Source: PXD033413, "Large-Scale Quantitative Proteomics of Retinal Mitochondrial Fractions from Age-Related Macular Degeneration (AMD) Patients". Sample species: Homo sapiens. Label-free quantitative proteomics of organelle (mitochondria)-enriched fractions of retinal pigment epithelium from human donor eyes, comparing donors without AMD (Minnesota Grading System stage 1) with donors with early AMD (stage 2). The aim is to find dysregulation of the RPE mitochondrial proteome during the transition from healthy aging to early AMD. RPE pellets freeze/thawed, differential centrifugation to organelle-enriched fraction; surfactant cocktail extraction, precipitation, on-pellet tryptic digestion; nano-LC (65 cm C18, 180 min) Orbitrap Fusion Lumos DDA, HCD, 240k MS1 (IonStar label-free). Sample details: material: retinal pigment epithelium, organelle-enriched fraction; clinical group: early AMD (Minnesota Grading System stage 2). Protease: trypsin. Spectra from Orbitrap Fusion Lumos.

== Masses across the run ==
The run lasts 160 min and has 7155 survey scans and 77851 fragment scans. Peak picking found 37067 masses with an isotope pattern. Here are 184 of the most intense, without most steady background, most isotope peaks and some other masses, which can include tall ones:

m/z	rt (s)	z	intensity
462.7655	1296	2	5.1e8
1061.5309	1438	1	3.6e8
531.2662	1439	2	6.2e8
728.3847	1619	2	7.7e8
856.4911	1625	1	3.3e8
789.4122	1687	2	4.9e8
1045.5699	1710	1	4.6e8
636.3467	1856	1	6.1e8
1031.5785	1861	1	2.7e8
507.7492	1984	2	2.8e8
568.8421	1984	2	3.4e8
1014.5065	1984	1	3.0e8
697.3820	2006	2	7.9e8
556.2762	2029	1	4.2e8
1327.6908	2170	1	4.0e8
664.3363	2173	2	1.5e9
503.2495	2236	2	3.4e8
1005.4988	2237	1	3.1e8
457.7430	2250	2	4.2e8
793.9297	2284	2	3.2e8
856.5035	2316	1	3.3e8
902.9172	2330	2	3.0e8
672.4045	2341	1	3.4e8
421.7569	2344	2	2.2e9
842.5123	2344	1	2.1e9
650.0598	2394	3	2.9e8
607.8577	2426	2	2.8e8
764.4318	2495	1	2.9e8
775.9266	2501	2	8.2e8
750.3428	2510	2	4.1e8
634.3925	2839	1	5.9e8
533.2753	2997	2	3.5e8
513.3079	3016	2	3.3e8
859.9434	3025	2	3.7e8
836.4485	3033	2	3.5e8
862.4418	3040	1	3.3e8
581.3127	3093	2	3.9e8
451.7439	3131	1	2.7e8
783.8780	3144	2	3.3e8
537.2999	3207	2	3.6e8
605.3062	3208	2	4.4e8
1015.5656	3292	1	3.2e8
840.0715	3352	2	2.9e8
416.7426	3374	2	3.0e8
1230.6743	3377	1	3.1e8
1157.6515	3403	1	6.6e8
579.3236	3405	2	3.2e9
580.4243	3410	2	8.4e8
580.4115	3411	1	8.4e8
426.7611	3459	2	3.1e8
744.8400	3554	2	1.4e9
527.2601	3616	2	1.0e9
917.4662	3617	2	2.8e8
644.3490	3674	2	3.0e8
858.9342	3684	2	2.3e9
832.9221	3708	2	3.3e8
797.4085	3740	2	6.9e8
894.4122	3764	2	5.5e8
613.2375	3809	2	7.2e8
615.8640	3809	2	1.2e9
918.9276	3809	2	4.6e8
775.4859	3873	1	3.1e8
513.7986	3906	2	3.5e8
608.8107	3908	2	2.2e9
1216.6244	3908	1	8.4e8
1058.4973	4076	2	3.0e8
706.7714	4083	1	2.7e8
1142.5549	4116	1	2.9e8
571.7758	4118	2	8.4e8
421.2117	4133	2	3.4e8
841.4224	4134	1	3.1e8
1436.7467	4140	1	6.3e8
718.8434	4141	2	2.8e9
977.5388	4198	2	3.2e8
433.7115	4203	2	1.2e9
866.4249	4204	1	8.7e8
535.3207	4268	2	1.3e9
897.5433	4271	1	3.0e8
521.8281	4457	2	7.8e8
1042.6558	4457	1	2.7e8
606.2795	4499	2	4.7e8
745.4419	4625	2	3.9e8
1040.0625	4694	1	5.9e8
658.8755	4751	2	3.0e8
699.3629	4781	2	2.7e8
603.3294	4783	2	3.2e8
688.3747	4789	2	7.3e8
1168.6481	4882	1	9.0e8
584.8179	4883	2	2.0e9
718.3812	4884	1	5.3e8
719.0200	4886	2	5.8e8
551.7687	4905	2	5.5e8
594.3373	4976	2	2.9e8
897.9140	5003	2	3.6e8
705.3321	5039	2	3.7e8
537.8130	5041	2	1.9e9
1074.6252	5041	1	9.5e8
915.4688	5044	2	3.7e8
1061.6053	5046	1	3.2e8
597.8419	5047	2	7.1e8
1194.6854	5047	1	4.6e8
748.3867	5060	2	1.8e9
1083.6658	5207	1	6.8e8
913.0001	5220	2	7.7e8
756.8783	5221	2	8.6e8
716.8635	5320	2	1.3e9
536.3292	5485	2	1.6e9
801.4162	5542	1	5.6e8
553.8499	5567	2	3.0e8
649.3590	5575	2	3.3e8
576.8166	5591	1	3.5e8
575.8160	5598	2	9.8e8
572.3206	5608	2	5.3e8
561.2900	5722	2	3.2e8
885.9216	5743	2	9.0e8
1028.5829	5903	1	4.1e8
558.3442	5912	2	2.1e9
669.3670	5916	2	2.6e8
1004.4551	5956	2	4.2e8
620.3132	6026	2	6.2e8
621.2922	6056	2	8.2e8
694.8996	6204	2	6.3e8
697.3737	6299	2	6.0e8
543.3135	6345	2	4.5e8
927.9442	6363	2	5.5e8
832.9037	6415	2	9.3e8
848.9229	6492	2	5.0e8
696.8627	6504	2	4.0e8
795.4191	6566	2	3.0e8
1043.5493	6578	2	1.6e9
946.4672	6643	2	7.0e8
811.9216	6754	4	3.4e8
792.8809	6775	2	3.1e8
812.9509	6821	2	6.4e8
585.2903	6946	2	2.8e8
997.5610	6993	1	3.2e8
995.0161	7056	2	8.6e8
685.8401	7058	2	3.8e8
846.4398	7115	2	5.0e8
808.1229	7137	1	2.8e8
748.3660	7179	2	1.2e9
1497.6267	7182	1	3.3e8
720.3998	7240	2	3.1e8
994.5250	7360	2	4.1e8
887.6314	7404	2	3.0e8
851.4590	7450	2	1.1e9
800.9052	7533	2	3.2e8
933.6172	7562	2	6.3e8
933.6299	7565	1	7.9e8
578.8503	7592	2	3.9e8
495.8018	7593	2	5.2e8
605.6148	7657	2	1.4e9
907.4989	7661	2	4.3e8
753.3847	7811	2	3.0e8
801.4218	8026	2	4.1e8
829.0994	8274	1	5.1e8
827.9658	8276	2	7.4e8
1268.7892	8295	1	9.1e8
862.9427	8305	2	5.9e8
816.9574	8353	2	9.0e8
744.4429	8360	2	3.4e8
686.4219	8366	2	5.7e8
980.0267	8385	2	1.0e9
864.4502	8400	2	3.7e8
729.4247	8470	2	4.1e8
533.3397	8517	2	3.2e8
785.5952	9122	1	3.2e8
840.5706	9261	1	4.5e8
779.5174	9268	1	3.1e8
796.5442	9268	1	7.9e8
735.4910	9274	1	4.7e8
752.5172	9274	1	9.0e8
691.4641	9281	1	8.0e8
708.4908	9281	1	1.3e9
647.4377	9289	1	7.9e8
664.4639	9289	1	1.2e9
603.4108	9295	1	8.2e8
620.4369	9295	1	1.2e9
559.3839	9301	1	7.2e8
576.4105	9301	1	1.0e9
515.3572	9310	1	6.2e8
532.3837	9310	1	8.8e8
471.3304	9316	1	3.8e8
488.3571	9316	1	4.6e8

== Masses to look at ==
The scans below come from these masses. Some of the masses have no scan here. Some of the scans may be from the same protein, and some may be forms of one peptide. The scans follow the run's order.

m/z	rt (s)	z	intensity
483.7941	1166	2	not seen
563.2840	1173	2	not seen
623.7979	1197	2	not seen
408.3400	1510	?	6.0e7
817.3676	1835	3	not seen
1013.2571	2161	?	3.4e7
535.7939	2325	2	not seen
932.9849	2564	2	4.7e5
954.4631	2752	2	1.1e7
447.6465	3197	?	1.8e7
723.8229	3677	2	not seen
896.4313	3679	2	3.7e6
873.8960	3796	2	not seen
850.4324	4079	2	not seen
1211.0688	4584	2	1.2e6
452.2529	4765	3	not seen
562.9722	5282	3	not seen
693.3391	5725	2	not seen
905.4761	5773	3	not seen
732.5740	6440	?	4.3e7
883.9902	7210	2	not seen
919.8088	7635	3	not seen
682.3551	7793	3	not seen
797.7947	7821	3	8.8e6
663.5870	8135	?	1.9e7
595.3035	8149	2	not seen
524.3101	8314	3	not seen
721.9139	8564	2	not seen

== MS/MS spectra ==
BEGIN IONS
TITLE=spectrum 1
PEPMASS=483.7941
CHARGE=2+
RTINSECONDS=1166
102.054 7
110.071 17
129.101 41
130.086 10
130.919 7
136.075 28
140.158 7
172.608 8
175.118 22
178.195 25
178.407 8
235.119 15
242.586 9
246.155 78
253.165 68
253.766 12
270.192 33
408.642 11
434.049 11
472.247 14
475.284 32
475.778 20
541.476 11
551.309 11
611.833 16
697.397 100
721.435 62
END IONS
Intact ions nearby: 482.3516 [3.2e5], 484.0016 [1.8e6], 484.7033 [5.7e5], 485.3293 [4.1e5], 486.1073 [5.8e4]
Ion assignments: 175.118 y1 +R; 246.155 y2 +A; 472.247 y4 +PE; 697.397 y6 +PK; 270.192 b2 +LR; 721.435 b6; 253.165 b2-NH3; 475.284 prec-NH3++; 102.054 immonium E
Likeliest peptide: LRPKPEAR (confidence 95%)
Protein: Sphingosine kinase 2 (SPHK2, Q9NRA0)

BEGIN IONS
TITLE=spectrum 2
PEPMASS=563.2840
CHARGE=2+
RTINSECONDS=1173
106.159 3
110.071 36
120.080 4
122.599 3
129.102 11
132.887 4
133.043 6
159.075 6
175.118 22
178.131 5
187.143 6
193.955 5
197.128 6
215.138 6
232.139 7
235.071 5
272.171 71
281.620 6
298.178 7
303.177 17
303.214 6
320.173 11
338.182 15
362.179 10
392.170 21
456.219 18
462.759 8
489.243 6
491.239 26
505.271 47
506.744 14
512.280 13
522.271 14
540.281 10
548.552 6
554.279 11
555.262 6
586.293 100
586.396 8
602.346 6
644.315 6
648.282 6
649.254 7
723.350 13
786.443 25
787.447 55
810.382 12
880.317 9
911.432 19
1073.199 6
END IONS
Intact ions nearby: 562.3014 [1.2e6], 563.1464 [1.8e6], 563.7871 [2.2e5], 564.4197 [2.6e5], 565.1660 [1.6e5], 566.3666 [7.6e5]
Ion assignments: 175.118 y1 +R; 303.177 y2 +Q; 489.243 y4 +GE; 586.293 y5 +P; 723.350 y6 +H; 362.179 y6++; 810.382 y7 +S; 911.432 y8 +T; 456.219 y8++; 506.744 y9++ +T; 215.138 b2 +LT; 540.281 b5 +TSH; 197.128 b2-H2O; 298.178 b3-H2O; 522.271 b5-H2O; 187.143 a2; 512.280 a5; 554.279 prec-H2O++; 110.071 immonium H
Likeliest peptide: LTTSHPGEQR (confidence 99%)
Protein: LisH domain-containing protein ARMC9 (ARMC9, Q7Z3E5)

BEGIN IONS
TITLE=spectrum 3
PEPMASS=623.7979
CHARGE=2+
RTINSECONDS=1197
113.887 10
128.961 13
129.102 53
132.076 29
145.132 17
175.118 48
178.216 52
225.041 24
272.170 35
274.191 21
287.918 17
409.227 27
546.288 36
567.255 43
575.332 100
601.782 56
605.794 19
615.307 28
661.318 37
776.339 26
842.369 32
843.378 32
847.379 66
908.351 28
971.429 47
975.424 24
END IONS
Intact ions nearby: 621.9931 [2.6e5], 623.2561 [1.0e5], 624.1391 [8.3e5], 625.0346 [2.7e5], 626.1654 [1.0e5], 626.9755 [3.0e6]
Ion assignments: 175.118 y1 +R; 272.170 y2 +P; 409.227 y3 +H; 546.288 y4 +H; 661.318 y5 +D; 776.339 y6 +N[Deamidated]; 847.379 y7 +A; 975.424 b9
Likeliest peptide: SAIQAN[Deamidated]DHHPR (confidence 99%)
Protein: Cationic amino acid transporter 2 (SLC7A2, P52569)

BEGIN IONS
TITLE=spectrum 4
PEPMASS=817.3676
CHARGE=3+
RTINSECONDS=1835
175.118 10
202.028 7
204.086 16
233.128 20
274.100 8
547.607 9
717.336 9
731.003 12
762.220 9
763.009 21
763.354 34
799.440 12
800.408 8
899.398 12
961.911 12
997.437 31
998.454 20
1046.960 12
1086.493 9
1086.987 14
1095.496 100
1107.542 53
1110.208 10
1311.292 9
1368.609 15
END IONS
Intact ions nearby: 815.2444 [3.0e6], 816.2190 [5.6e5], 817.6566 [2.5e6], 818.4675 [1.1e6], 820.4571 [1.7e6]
Ion assignments: 175.118 y1 +R; 1368.609 y13; 961.911 y17++; 997.437 y18++ +A; 1046.960 y19++ +V; 1095.496 y20++ +P; 1086.493 y20-H2O++; 1086.987 y20-NH3++; 233.128 a2
Likeliest peptide: YPPVATC[Carbamidomethyl]HRPGSTSFC[Carbamidomethyl]PGESSR (confidence 90%)
Protein: Potassium voltage-gated channel subfamily KQT member 4 (KCNQ4, P56696)

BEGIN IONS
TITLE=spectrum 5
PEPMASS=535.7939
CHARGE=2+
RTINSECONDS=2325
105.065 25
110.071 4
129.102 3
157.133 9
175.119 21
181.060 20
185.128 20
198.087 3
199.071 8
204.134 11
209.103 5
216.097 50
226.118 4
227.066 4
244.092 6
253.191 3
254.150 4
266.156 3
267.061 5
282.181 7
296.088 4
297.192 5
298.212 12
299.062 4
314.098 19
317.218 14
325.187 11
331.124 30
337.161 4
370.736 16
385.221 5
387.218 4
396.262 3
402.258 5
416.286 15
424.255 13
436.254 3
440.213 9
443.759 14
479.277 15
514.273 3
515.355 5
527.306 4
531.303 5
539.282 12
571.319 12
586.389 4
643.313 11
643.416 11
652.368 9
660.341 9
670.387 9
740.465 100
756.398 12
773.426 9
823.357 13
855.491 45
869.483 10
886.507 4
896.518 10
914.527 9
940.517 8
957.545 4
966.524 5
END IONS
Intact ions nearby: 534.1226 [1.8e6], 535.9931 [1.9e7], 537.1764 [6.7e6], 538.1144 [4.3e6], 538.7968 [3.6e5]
Ion assignments: 204.134 y2 +GK; 317.218 y3 +L; 416.286 y4 +V; 515.355 y5 +V; 586.389 y6 +A; 643.416 y7 +G; 740.465 y8 +P; 370.736 y8++; 855.491 y9 +D; 216.097 b2 +SQ; 331.124 b3 +D; 129.102 y1-H2O; 966.524 y10-NH3; 198.087 b2-H2O; 199.071 b2-NH3; 314.098 b3-NH3; 226.118 internal PGA; 244.092 internal QD; 325.187 internal PGAV; 424.255 internal PGAVV
Likeliest peptide: SQDPGAVVLGK (confidence 99%)
Protein: Phospholipid-transporting ATPase IA (ATP8A1, Q9Y2Q0)
Another precursor seems to contribute: IALLEEARR (2+), giving 175.119 y1; 185.128 b2; 298.212 b3; 402.258 y3; 660.341 y5; 773.426 y6; 886.507 y7; 896.518 b8; 957.545 y8

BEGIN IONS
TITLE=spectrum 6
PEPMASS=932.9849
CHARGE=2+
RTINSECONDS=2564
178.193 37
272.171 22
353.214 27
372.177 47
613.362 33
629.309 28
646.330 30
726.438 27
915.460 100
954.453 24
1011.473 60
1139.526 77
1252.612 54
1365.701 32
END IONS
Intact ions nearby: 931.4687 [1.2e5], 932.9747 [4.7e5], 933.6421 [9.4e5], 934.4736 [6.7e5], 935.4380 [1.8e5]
Ion assignments: 272.171 y2 +PR; 954.453 y8; 1011.473 y9 +G; 1139.526 y10 +Q; 1252.612 y11 +I; 1365.701 y12 +L; 726.438 b6; 353.214 b3-H2O; 372.177 internal LEE
Likeliest peptide: KLEELIQGAQC[Carbamidomethyl]VHSPR (confidence 90%)
Protein: Superkiller complex protein 2 (SKIC2, Q15477)

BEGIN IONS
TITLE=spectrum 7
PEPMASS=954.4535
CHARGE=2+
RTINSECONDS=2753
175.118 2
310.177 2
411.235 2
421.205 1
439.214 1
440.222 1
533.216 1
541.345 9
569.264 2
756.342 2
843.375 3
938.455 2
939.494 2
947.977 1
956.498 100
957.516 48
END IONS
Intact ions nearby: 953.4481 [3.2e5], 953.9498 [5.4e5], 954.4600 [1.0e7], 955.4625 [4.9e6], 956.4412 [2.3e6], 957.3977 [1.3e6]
Ion assignments: nothing assigned
Likeliest peptide: unknown

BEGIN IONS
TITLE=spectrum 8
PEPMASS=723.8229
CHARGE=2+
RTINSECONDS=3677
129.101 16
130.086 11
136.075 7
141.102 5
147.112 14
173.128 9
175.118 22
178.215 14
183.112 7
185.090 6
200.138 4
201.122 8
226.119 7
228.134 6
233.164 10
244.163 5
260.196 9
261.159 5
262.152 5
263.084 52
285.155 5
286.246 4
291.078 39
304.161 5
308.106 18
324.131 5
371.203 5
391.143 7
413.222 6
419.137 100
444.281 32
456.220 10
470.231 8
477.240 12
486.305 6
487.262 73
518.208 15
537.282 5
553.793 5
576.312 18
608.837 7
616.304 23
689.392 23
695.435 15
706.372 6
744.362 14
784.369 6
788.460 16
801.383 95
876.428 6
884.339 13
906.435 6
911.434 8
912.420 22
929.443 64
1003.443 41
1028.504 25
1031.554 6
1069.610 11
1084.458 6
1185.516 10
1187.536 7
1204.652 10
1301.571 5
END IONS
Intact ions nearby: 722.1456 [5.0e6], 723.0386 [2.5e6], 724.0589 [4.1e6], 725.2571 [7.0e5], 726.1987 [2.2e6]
Ion assignments: 175.118 y1 +R; 262.152 y2 +S; 487.262 y4 +PQ; 616.304 y5 +E; 744.362 y6 +Q; 801.383 y7 +G; 929.443 y8 +Q; 1028.504 y9 +V; 291.078 b2 +C[Pyro-carbamidomethyl]F; 419.137 b3 +Q; 518.208 b4 +V; 470.231 y4-NH3; 911.434 y8-H2O; 912.420 y8-NH3; 456.220 y8-H2O++; 263.084 a2; 391.143 a3; 200.138 internal QV-CO; 226.119 internal PQ; 228.134 internal QV; 285.155 internal VQG
Likeliest peptide: C[Pyro-carbamidomethyl]FQVQGQEPQSR (confidence 75%)
Protein: C-type mannose receptor 2 (MRC2, Q9UBG0), if the peptide is right

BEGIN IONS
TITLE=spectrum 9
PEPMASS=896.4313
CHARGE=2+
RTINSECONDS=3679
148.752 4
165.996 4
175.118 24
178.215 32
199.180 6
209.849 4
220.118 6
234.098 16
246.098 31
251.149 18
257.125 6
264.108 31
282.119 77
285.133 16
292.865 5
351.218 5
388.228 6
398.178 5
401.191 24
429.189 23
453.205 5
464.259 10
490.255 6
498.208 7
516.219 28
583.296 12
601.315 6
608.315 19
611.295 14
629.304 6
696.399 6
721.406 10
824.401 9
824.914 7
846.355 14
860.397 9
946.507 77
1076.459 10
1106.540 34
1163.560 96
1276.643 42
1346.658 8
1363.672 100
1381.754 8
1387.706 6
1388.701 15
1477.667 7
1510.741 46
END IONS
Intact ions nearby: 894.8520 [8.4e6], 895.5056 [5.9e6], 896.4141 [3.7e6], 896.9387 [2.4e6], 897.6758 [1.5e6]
Ion assignments: 175.118 y1 +R; 388.228 y4 +AAA; 608.315 y6 +GY; 946.507 y9 +PQL; 1106.540 y10 +C[Carbamidomethyl]; 1163.560 y11 +G; 1276.643 y12 +L; 1363.672 y13 +S; 1510.741 y14 +F; 824.401 y15++ +H; 282.119 b3 +GSH; 429.189 b4 +F; 516.219 b5 +S; 629.304 b6 +L; 846.355 b8 +GC[Carbamidomethyl]; 1346.658 y13-NH3; 264.108 b3-H2O; 498.208 b5-H2O; 611.295 b6-H2O; 401.191 a4; 285.133 internal HF
Likeliest peptide: GSHFSLGC[Carbamidomethyl]PQLGYAAAR (confidence 99%)
Protein: Sphingosine kinase 2 (SPHK2, Q9NRA0)

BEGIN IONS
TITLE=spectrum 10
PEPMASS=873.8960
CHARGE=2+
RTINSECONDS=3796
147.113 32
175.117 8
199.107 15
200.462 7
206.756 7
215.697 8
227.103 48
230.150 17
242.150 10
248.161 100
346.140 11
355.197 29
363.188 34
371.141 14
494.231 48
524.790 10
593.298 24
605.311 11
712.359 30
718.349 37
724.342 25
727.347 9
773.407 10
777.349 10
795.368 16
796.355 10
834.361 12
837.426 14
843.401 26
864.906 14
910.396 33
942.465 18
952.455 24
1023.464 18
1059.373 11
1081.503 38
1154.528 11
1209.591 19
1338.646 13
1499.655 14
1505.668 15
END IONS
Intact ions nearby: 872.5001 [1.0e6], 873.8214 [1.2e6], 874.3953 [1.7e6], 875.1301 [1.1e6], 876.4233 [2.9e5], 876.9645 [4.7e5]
Ion assignments: 147.113 y1 +K; 248.161 y2 +T; 363.188 y3 +D; 494.231 y4 +M; 593.298 y5 +V; 724.342 y6 +M; 837.426 y7 +I; 952.455 y8 +D; 1081.503 y9 +E; 1209.591 y10 +K; 605.311 y10++; 1338.646 y11 +E; 718.349 y12++ +P; 795.368 b7; 910.396 b8 +D; 1023.464 b9 +I; 1154.528 b10 +M; 1499.655 b13 +VMD; 230.150 y2-H2O; 777.349 b7-H2O; 864.906 prec-H2O++; 199.107 internal EP-CO; 227.103 internal EP; 355.197 internal PEK; 712.359 internal PEKEDI
Likeliest peptide: [Gln->pyro-Glu]-QAEPEKEDIMVMDTK (confidence 99%)
Protein: Inositol 1,4,5-trisphosphate-gated calcium channel ITPR1 (ITPR1, Q14643)

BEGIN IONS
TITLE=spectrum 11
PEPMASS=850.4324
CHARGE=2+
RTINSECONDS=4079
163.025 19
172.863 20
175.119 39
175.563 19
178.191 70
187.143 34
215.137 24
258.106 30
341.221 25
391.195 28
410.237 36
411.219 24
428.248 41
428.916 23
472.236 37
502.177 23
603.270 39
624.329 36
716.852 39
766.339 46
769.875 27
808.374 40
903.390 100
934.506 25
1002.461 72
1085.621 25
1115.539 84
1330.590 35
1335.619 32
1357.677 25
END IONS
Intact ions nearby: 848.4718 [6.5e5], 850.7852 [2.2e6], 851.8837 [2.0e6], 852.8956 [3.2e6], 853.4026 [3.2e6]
Ion assignments: 175.119 y1 +R; 391.195 y3 +SE; 603.270 y5 +PD; 766.339 y6 +Y; 903.390 y7 +H; 1002.461 y8 +V; 1115.539 y9 +L; 1357.677 y11 +EI; 215.137 b2 +TL; 472.236 b4 +QE; 187.143 a2; 258.106 internal QE
Likeliest peptide: TLQEILVHYPDSER (confidence 99%)
Protein: Cyclic nucleotide-gated channel beta-3 (CNGB3, Q9NQW8)

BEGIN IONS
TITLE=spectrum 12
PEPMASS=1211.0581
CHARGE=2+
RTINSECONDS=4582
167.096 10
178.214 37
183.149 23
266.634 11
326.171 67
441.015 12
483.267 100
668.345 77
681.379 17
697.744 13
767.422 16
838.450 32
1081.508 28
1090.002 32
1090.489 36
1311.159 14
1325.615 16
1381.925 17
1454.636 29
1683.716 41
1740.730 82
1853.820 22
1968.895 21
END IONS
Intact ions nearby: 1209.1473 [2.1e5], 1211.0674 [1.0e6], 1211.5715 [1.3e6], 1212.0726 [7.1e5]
Ion assignments: 483.267 y5; 668.345 y7 +GQ; 767.422 y8 +V; 838.450 y9 +A; 1325.615 y13; 1683.716 y17; 1740.730 y18 +G; 1853.820 y19 +L; 1090.002 y22++ +PLD; 681.379 b6; 1454.636 b14; 326.171 internal PLD
Likeliest peptide: LEPLDLGGGDEDENEAVGQPGGPR (confidence 90%)
Protein: Superkiller complex protein 2 (SKIC2, Q15477)

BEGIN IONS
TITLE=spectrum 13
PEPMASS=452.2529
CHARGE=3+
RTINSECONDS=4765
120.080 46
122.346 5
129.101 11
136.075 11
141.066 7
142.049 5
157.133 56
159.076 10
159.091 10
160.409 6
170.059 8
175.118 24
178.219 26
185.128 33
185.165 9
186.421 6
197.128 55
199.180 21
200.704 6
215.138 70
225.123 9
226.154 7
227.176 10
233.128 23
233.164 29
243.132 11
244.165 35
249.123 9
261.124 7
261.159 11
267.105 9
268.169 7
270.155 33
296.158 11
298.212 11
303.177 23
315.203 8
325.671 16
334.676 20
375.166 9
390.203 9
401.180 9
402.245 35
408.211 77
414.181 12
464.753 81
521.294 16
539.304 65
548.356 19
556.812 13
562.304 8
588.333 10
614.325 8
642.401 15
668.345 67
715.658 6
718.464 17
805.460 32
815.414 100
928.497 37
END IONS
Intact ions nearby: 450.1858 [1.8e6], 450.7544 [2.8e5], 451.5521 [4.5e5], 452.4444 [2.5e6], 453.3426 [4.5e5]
Ion assignments: 175.118 y1 +R; 303.177 y2 +Q; 402.245 y3 +V; 539.304 y4 +H; 270.155 y4++; 668.345 y5 +E; 334.676 y5++; 815.414 y6 +F; 408.211 y6++; 928.497 y7 +L; 464.753 y7++; 521.294 y8++ +L; 556.812 y9++ +A; 243.132 b2 +EL; 325.671 y5-H2O++; 225.123 b2-H2O; 296.158 b3-H2O; 215.138 a2; 157.133 internal LA-CO; 185.128 internal LA; 199.180 internal LL-CO; 227.176 internal LL; 233.164 internal LF-CO; 261.159 internal LF; 267.105 internal EH; 298.212 internal LAL; 390.203 internal LFE; 120.080 immonium F
Likeliest peptide: ELALLFEHVQR (confidence 99%)
Protein: Potassium voltage-gated channel subfamily KQT member 4 (KCNQ4, P56696)

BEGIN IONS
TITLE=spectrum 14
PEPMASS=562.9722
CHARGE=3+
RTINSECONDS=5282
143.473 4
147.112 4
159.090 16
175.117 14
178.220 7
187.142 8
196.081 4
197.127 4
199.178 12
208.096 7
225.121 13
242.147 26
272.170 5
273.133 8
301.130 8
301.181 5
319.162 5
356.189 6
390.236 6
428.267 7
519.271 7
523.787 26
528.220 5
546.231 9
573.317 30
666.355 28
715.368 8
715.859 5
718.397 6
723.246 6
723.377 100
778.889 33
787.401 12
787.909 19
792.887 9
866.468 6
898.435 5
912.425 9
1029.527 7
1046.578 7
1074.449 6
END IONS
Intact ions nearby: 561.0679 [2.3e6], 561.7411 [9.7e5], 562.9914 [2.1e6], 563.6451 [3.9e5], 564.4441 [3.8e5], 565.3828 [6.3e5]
Ion assignments: 175.117 y1 +R; 272.170 y2 +P; 428.267 y3 +R; 523.787 y8++; 573.317 y9++ +V; 666.355 y10++ +W; 723.377 y11++ +N; 787.401 y12++ +Q; 242.147 b2 +LQ; 356.189 b3 +N; 866.468 y7-NH3; 1029.527 y8-NH3; 778.889 y12-NH3++; 225.121 b2-NH3; 159.090 immonium W; 787.909 y12++ 13C
Likeliest peptide: LQNWVYNVLERPR (confidence 99%)
Protein: Potassium voltage-gated channel subfamily KQT member 4 (KCNQ4, P56696)

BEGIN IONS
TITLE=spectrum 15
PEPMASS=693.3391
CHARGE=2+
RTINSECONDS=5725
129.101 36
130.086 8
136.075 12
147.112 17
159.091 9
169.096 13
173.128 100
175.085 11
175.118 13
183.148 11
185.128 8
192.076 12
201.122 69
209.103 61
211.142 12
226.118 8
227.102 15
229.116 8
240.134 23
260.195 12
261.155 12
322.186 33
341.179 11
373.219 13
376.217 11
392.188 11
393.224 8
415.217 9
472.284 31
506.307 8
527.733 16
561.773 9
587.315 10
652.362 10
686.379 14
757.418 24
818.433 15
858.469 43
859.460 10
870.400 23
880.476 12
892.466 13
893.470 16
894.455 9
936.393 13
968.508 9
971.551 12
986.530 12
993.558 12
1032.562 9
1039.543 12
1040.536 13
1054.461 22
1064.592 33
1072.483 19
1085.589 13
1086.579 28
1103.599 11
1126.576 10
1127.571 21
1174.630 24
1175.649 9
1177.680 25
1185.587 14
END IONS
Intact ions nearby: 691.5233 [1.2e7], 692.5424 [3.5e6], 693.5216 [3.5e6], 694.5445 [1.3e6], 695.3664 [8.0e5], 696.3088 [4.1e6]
Ion assignments: nothing assigned
Likeliest peptide: not identified

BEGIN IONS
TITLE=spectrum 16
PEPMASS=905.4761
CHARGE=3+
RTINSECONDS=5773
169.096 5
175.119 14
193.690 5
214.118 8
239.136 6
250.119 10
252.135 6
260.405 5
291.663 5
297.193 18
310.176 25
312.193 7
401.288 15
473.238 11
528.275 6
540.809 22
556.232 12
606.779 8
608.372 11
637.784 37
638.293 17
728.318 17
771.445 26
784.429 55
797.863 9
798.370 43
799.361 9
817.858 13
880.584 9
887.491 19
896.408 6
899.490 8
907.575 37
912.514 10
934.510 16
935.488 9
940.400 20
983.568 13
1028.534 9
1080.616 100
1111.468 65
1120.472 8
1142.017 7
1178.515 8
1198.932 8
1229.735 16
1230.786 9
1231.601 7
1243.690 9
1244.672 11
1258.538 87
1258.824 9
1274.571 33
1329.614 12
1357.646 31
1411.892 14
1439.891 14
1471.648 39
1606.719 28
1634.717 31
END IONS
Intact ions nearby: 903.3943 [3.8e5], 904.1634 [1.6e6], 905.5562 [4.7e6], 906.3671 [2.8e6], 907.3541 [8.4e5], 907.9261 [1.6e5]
Ion assignments: 175.119 y1 +R; 1120.472 y12; 1274.571 y14 +PG; 637.784 y14++; 907.575 b9; 1229.735 b13; 1439.891 b15 +PL; 797.863 y18-H2O++; 798.370 y18-NH3++; 297.193 b6-NH3++; 1411.892 a15; 252.135 internal PPG
Likeliest peptide: RLGLLGSPLPPGAPLPGPGSGSGSAC[Carbamidomethyl]GQR picked at isotope +1 (confidence 60%)
Protein: Potassium voltage-gated channel subfamily KQT member 4 (KCNQ4, P56696), if the peptide is right

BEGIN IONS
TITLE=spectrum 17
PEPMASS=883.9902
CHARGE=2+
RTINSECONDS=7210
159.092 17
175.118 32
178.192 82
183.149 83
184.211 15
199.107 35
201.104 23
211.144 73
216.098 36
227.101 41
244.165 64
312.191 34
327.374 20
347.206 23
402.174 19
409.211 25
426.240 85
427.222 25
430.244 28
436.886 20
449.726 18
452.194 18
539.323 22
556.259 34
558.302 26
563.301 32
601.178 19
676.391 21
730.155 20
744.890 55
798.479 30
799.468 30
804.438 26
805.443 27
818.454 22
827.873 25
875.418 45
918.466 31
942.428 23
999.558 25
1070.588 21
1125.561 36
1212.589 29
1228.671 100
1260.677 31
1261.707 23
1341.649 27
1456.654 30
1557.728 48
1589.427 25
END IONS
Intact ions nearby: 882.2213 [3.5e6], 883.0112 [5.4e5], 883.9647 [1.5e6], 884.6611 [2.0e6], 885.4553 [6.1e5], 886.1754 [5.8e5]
Ion assignments: 244.165 y2 +PK; 430.244 y3 +W; 558.302 y4 +Q; 999.558 y8; 1070.588 y9 +A; 1228.671 y11 +GT; 211.144 b2 +PL; 312.191 b3 +T; 409.211 b4-NH3; 183.149 a2; 159.092 immonium W
Likeliest peptide: PLTNLGTATLNIQWPK (confidence 99%)
Protein: Integrin alpha-6 (ITGA6, P23229)

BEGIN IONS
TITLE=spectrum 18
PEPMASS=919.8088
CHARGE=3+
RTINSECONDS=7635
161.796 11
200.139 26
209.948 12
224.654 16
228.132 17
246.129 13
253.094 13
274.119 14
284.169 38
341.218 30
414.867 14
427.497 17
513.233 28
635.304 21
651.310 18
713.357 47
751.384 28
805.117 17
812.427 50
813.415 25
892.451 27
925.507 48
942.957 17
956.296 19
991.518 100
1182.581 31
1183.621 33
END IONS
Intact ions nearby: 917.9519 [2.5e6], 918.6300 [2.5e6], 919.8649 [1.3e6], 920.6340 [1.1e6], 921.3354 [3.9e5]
Ion assignments: 284.169 y2 +HK; 713.357 y6; 812.427 y7 +V; 925.507 y8 +I; 228.132 b2 +NL; 341.218 b3 +L; 892.451 b8; 991.518 b9 +V; 200.139 a2; 253.094 internal HD; 274.119 internal C[Carbamidomethyl]I
Likeliest peptide: NLLLGEHDVPLTC[Carbamidomethyl]IEQIVTVNDHK (confidence 90%)
Protein: Myotubularin-related protein 10 (MTMR10, Q9NXD2)

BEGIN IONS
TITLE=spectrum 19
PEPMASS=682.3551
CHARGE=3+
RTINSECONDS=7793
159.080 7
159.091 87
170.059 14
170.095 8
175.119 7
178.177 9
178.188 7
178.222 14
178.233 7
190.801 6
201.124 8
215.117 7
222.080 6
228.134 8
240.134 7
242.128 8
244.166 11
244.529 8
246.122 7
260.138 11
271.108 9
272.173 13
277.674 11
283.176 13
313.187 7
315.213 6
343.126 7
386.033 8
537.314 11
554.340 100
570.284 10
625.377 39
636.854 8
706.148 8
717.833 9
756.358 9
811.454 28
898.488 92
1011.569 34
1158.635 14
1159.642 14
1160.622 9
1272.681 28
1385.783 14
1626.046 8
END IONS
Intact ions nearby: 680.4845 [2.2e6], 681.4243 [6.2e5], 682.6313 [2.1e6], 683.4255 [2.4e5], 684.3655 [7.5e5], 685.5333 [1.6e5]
Ion assignments: 175.119 y1 +R; 272.173 y2 +P; 554.340 y5 +PGK; 277.674 y5++; 625.377 y6 +A; 313.187 y6++; 811.454 y7 +W; 898.488 y8 +S; 1011.569 y9 +I; 1158.635 y10 +F; 1272.681 y11 +N; 636.854 y11++; 1385.783 y12 +I; 537.314 y5-NH3; 260.138 a2; 201.124 internal SI; 228.134 internal IN; 283.176 internal PGK; 159.091 immonium W; 1159.642 y10 13C
Likeliest peptide: WTDGSIINFISWAPGKPR (confidence 99%)
Protein: C-type mannose receptor 2 (MRC2, Q9UBG0)

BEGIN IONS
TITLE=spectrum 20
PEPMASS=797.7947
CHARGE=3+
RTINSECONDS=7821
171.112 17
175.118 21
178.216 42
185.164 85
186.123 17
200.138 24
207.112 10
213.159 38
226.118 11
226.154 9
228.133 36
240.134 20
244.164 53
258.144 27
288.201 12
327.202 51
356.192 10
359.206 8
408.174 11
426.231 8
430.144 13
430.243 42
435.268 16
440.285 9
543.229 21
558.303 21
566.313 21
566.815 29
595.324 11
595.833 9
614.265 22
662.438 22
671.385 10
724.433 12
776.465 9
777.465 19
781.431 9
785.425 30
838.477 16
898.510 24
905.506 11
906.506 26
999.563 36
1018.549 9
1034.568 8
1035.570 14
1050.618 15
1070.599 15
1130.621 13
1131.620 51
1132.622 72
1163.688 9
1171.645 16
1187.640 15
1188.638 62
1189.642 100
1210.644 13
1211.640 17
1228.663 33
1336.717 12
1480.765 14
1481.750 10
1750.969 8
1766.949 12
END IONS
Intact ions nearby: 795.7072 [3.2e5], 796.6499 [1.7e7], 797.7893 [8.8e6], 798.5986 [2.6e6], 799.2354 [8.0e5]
Compared with scan 17, the neutral mass is about 624.40 Da heavier. Shared peaks include scan 17's y2, y3, y4, y8, y9 and y11.
Ion assignments: 244.164 y2 +PK; 430.243 y3 +W; 558.303 y4 +Q; 671.385 y5 +I; 785.425 y6 +N; 898.510 y7 +L; 999.563 y8 +T; 1070.599 y9 +A; 1171.645 y10 +T; 1228.663 y11 +G; 213.159 b2 +VI; 327.202 b3 +N; 440.285 b4 +L; 1050.618 b10; 226.154 y2-H2O; 207.112 y3-NH3++; 1210.644 y11-H2O; 1211.640 y11-NH3; 185.164 a2; 356.192 internal NIQ; 426.231 internal PLTN
Likeliest peptide: VINLGKPLTNLGTATLNIQWPK (confidence 99%)
Protein: Integrin alpha-6 (ITGA6, P23229)
Another precursor seems to contribute: IGSFGPQEDLLFLR (2+), giving 171.112 b2; 175.118 y1; 258.144 b3; 288.201 y2; 435.268 y3; 776.465 y6; 905.506 y7; 1130.621 y9; 1187.640 y10

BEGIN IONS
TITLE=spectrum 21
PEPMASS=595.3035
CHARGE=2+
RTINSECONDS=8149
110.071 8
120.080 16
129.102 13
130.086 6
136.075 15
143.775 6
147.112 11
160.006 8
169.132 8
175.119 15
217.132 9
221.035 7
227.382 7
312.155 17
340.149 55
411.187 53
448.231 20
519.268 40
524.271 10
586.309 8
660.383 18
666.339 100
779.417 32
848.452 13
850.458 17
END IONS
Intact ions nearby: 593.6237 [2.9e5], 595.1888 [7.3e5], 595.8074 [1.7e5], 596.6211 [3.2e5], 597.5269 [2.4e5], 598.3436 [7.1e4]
Ion assignments: 175.119 y1 +R; 448.231 y4 +AAM; 519.268 y5 +A; 666.339 y6 +F; 779.417 y7 +L; 850.458 y8 +A; 340.149 b3 +[Gln->pyro-Glu]-QEV; 411.187 b4 +A; 524.271 b5 +L; 312.155 a3; 120.080 immonium F
Likeliest peptide: [Gln->pyro-Glu]-QEVALFAAAMR (confidence 99%)
Protein: Acetoacetyl-CoA synthetase (AACS, Q86V21)

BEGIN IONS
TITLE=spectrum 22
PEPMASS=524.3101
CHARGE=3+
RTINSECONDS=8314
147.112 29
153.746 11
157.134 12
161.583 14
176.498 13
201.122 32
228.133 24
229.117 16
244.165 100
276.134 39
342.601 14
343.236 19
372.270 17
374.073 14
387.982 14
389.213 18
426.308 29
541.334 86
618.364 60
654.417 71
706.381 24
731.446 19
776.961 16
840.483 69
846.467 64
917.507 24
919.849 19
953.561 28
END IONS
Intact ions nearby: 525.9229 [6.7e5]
Ion assignments: 147.112 y1 +K; 244.165 y2 +P; 343.236 y3 +V; 618.364 y5 +FQ; 731.446 y6 +L; 846.467 y7 +D; 917.507 y8 +A; 426.308 b4; 541.334 b5 +D; 654.417 b6 +I; 840.483 b8 +AD; 953.561 b9 +L; 201.122 internal LD-CO; 228.133 internal QV; 229.117 internal LD; 276.134 internal FQ
Likeliest peptide: KALLDIADLFQVPK (confidence 99%)
Protein: Carnitine O-palmitoyltransferase 1, muscle isoform (CPT1B, Q92523)

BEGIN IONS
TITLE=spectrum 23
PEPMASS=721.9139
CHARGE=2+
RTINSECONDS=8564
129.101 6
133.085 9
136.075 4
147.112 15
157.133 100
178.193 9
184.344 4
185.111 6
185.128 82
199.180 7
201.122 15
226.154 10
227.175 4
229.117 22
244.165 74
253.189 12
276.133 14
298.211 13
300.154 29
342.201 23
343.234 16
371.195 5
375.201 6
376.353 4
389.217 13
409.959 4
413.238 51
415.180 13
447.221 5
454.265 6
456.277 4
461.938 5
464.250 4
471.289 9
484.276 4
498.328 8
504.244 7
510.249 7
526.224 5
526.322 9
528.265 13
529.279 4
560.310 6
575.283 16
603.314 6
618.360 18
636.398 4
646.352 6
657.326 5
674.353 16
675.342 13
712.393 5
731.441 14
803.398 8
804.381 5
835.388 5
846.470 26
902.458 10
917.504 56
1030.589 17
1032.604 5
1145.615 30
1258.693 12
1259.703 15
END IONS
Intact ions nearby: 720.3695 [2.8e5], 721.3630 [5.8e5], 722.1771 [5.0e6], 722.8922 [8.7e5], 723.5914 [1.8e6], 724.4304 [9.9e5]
Relative to scan 22, the neutral mass is about 128.10 Da lighter. Shared peaks include scan 22's y1, y2, y3, y5, y6, y7 and y8. Moved by the same mass: scan 22's b4 to 298.211 (b3 here), b5 to 413.238 (b4 here), b6 to 526.322 (b5 here).
Ion assignments: 147.112 y1 +K; 244.165 y2 +P; 343.234 y3 +V; 471.289 y4 +Q; 618.360 y5 +F; 731.441 y6 +L; 846.470 y7 +D; 917.504 y8 +A; 1030.589 y9 +I; 1145.615 y10 +D; 1258.693 y11 +L; 185.128 b2 +AL; 298.211 b3 +L; 413.238 b4 +D; 526.322 b5 +I; 129.101 y1-H2O; 226.154 y2-H2O; 454.265 y4-NH3; 157.133 a2; 498.328 a5; 199.180 internal LL-CO; 201.122 internal LD-CO; 227.175 internal LL; 229.117 internal LD; 276.133 internal FQ; 300.154 internal DIA; 342.201 internal LLD; 375.201 internal FQV; 389.217 internal LFQ; 415.180 internal DIAD; 447.221 internal ADLF; 504.244 internal DLFQ; 1259.703 y11 13C
Likeliest peptide: ALLDIADLFQVPK (confidence 99%)
Protein: Carnitine O-palmitoyltransferase 1, muscle isoform (CPT1B, Q92523)

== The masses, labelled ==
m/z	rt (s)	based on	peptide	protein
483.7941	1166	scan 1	LRPKPEAR	SPHK2
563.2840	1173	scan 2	LTTSHPGEQR	ARMC9
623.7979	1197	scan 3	SAIQAN[Deamidated]DHHPR	SLC7A2
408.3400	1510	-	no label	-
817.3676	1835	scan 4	YPPVATC[Carbamidomethyl]HRPGSTSFC[Carbamidomethyl]PGESSR	KCNQ4
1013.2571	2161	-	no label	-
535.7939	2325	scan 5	SQDPGAVVLGK	ATP8A1
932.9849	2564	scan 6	KLEELIQGAQC[Carbamidomethyl]VHSPR	SKIC2
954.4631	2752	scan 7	no label	-
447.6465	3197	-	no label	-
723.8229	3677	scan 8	C[Pyro-carbamidomethyl]FQVQGQEPQSR (uncertain)	MRC2, if the peptide is right
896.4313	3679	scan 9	GSHFSLGC[Carbamidomethyl]PQLGYAAAR	SPHK2
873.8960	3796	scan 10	[Gln->pyro-Glu]-QAEPEKEDIMVMDTK	ITPR1
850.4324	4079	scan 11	TLQEILVHYPDSER	CNGB3
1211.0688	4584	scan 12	LEPLDLGGGDEDENEAVGQPGGPR	SKIC2
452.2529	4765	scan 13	ELALLFEHVQR	KCNQ4
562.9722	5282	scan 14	LQNWVYNVLERPR	KCNQ4
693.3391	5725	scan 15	no label	-
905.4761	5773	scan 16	RLGLLGSPLPPGAPLPGPGSGSGSAC[Carbamidomethyl]GQR picked at isotope +1 (uncertain)	KCNQ4, if the peptide is right
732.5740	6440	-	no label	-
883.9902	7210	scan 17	PLTNLGTATLNIQWPK	ITGA6
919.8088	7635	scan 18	NLLLGEHDVPLTC[Carbamidomethyl]IEQIVTVNDHK	MTMR10
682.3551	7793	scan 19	WTDGSIINFISWAPGKPR	MRC2
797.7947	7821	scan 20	VINLGKPLTNLGTATLNIQWPK	ITGA6
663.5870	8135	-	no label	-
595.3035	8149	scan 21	[Gln->pyro-Glu]-QEVALFAAAMR	AACS
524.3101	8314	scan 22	KALLDIADLFQVPK	CPT1B
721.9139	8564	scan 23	ALLDIADLFQVPK	CPT1B

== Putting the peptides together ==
- Scans 1 and 9: 2 peptides of Sphingosine kinase 2 (SPHK2, Q9NRA0). These scans cover residues 79-86 and 590-606 of its 654 residues.
- Scans 4, 13 and 14: 3 peptides of Potassium voltage-gated channel subfamily KQT member 4 (KCNQ4, P56696). These scans cover residues 83-95, 378-388 and 412-433 of its 695 residues. Scan 16 may belong here too.
- Scans 6 and 12: 2 peptides of Superkiller complex protein 2 (SKIC2, Q15477). These scans cover residues 215-238 and 1004-1019 of its 1246 residues.
- Scans 17 and 20: 2 peptides of Integrin alpha-6 (ITGA6, P23229). These scans cover residues 875-896 of its 1130 residues.
- Scans 22 and 23: 2 peptides of Carnitine O-palmitoyltransferase 1, muscle isoform (CPT1B, Q92523). These scans cover residues 756-769 of its 772 residues.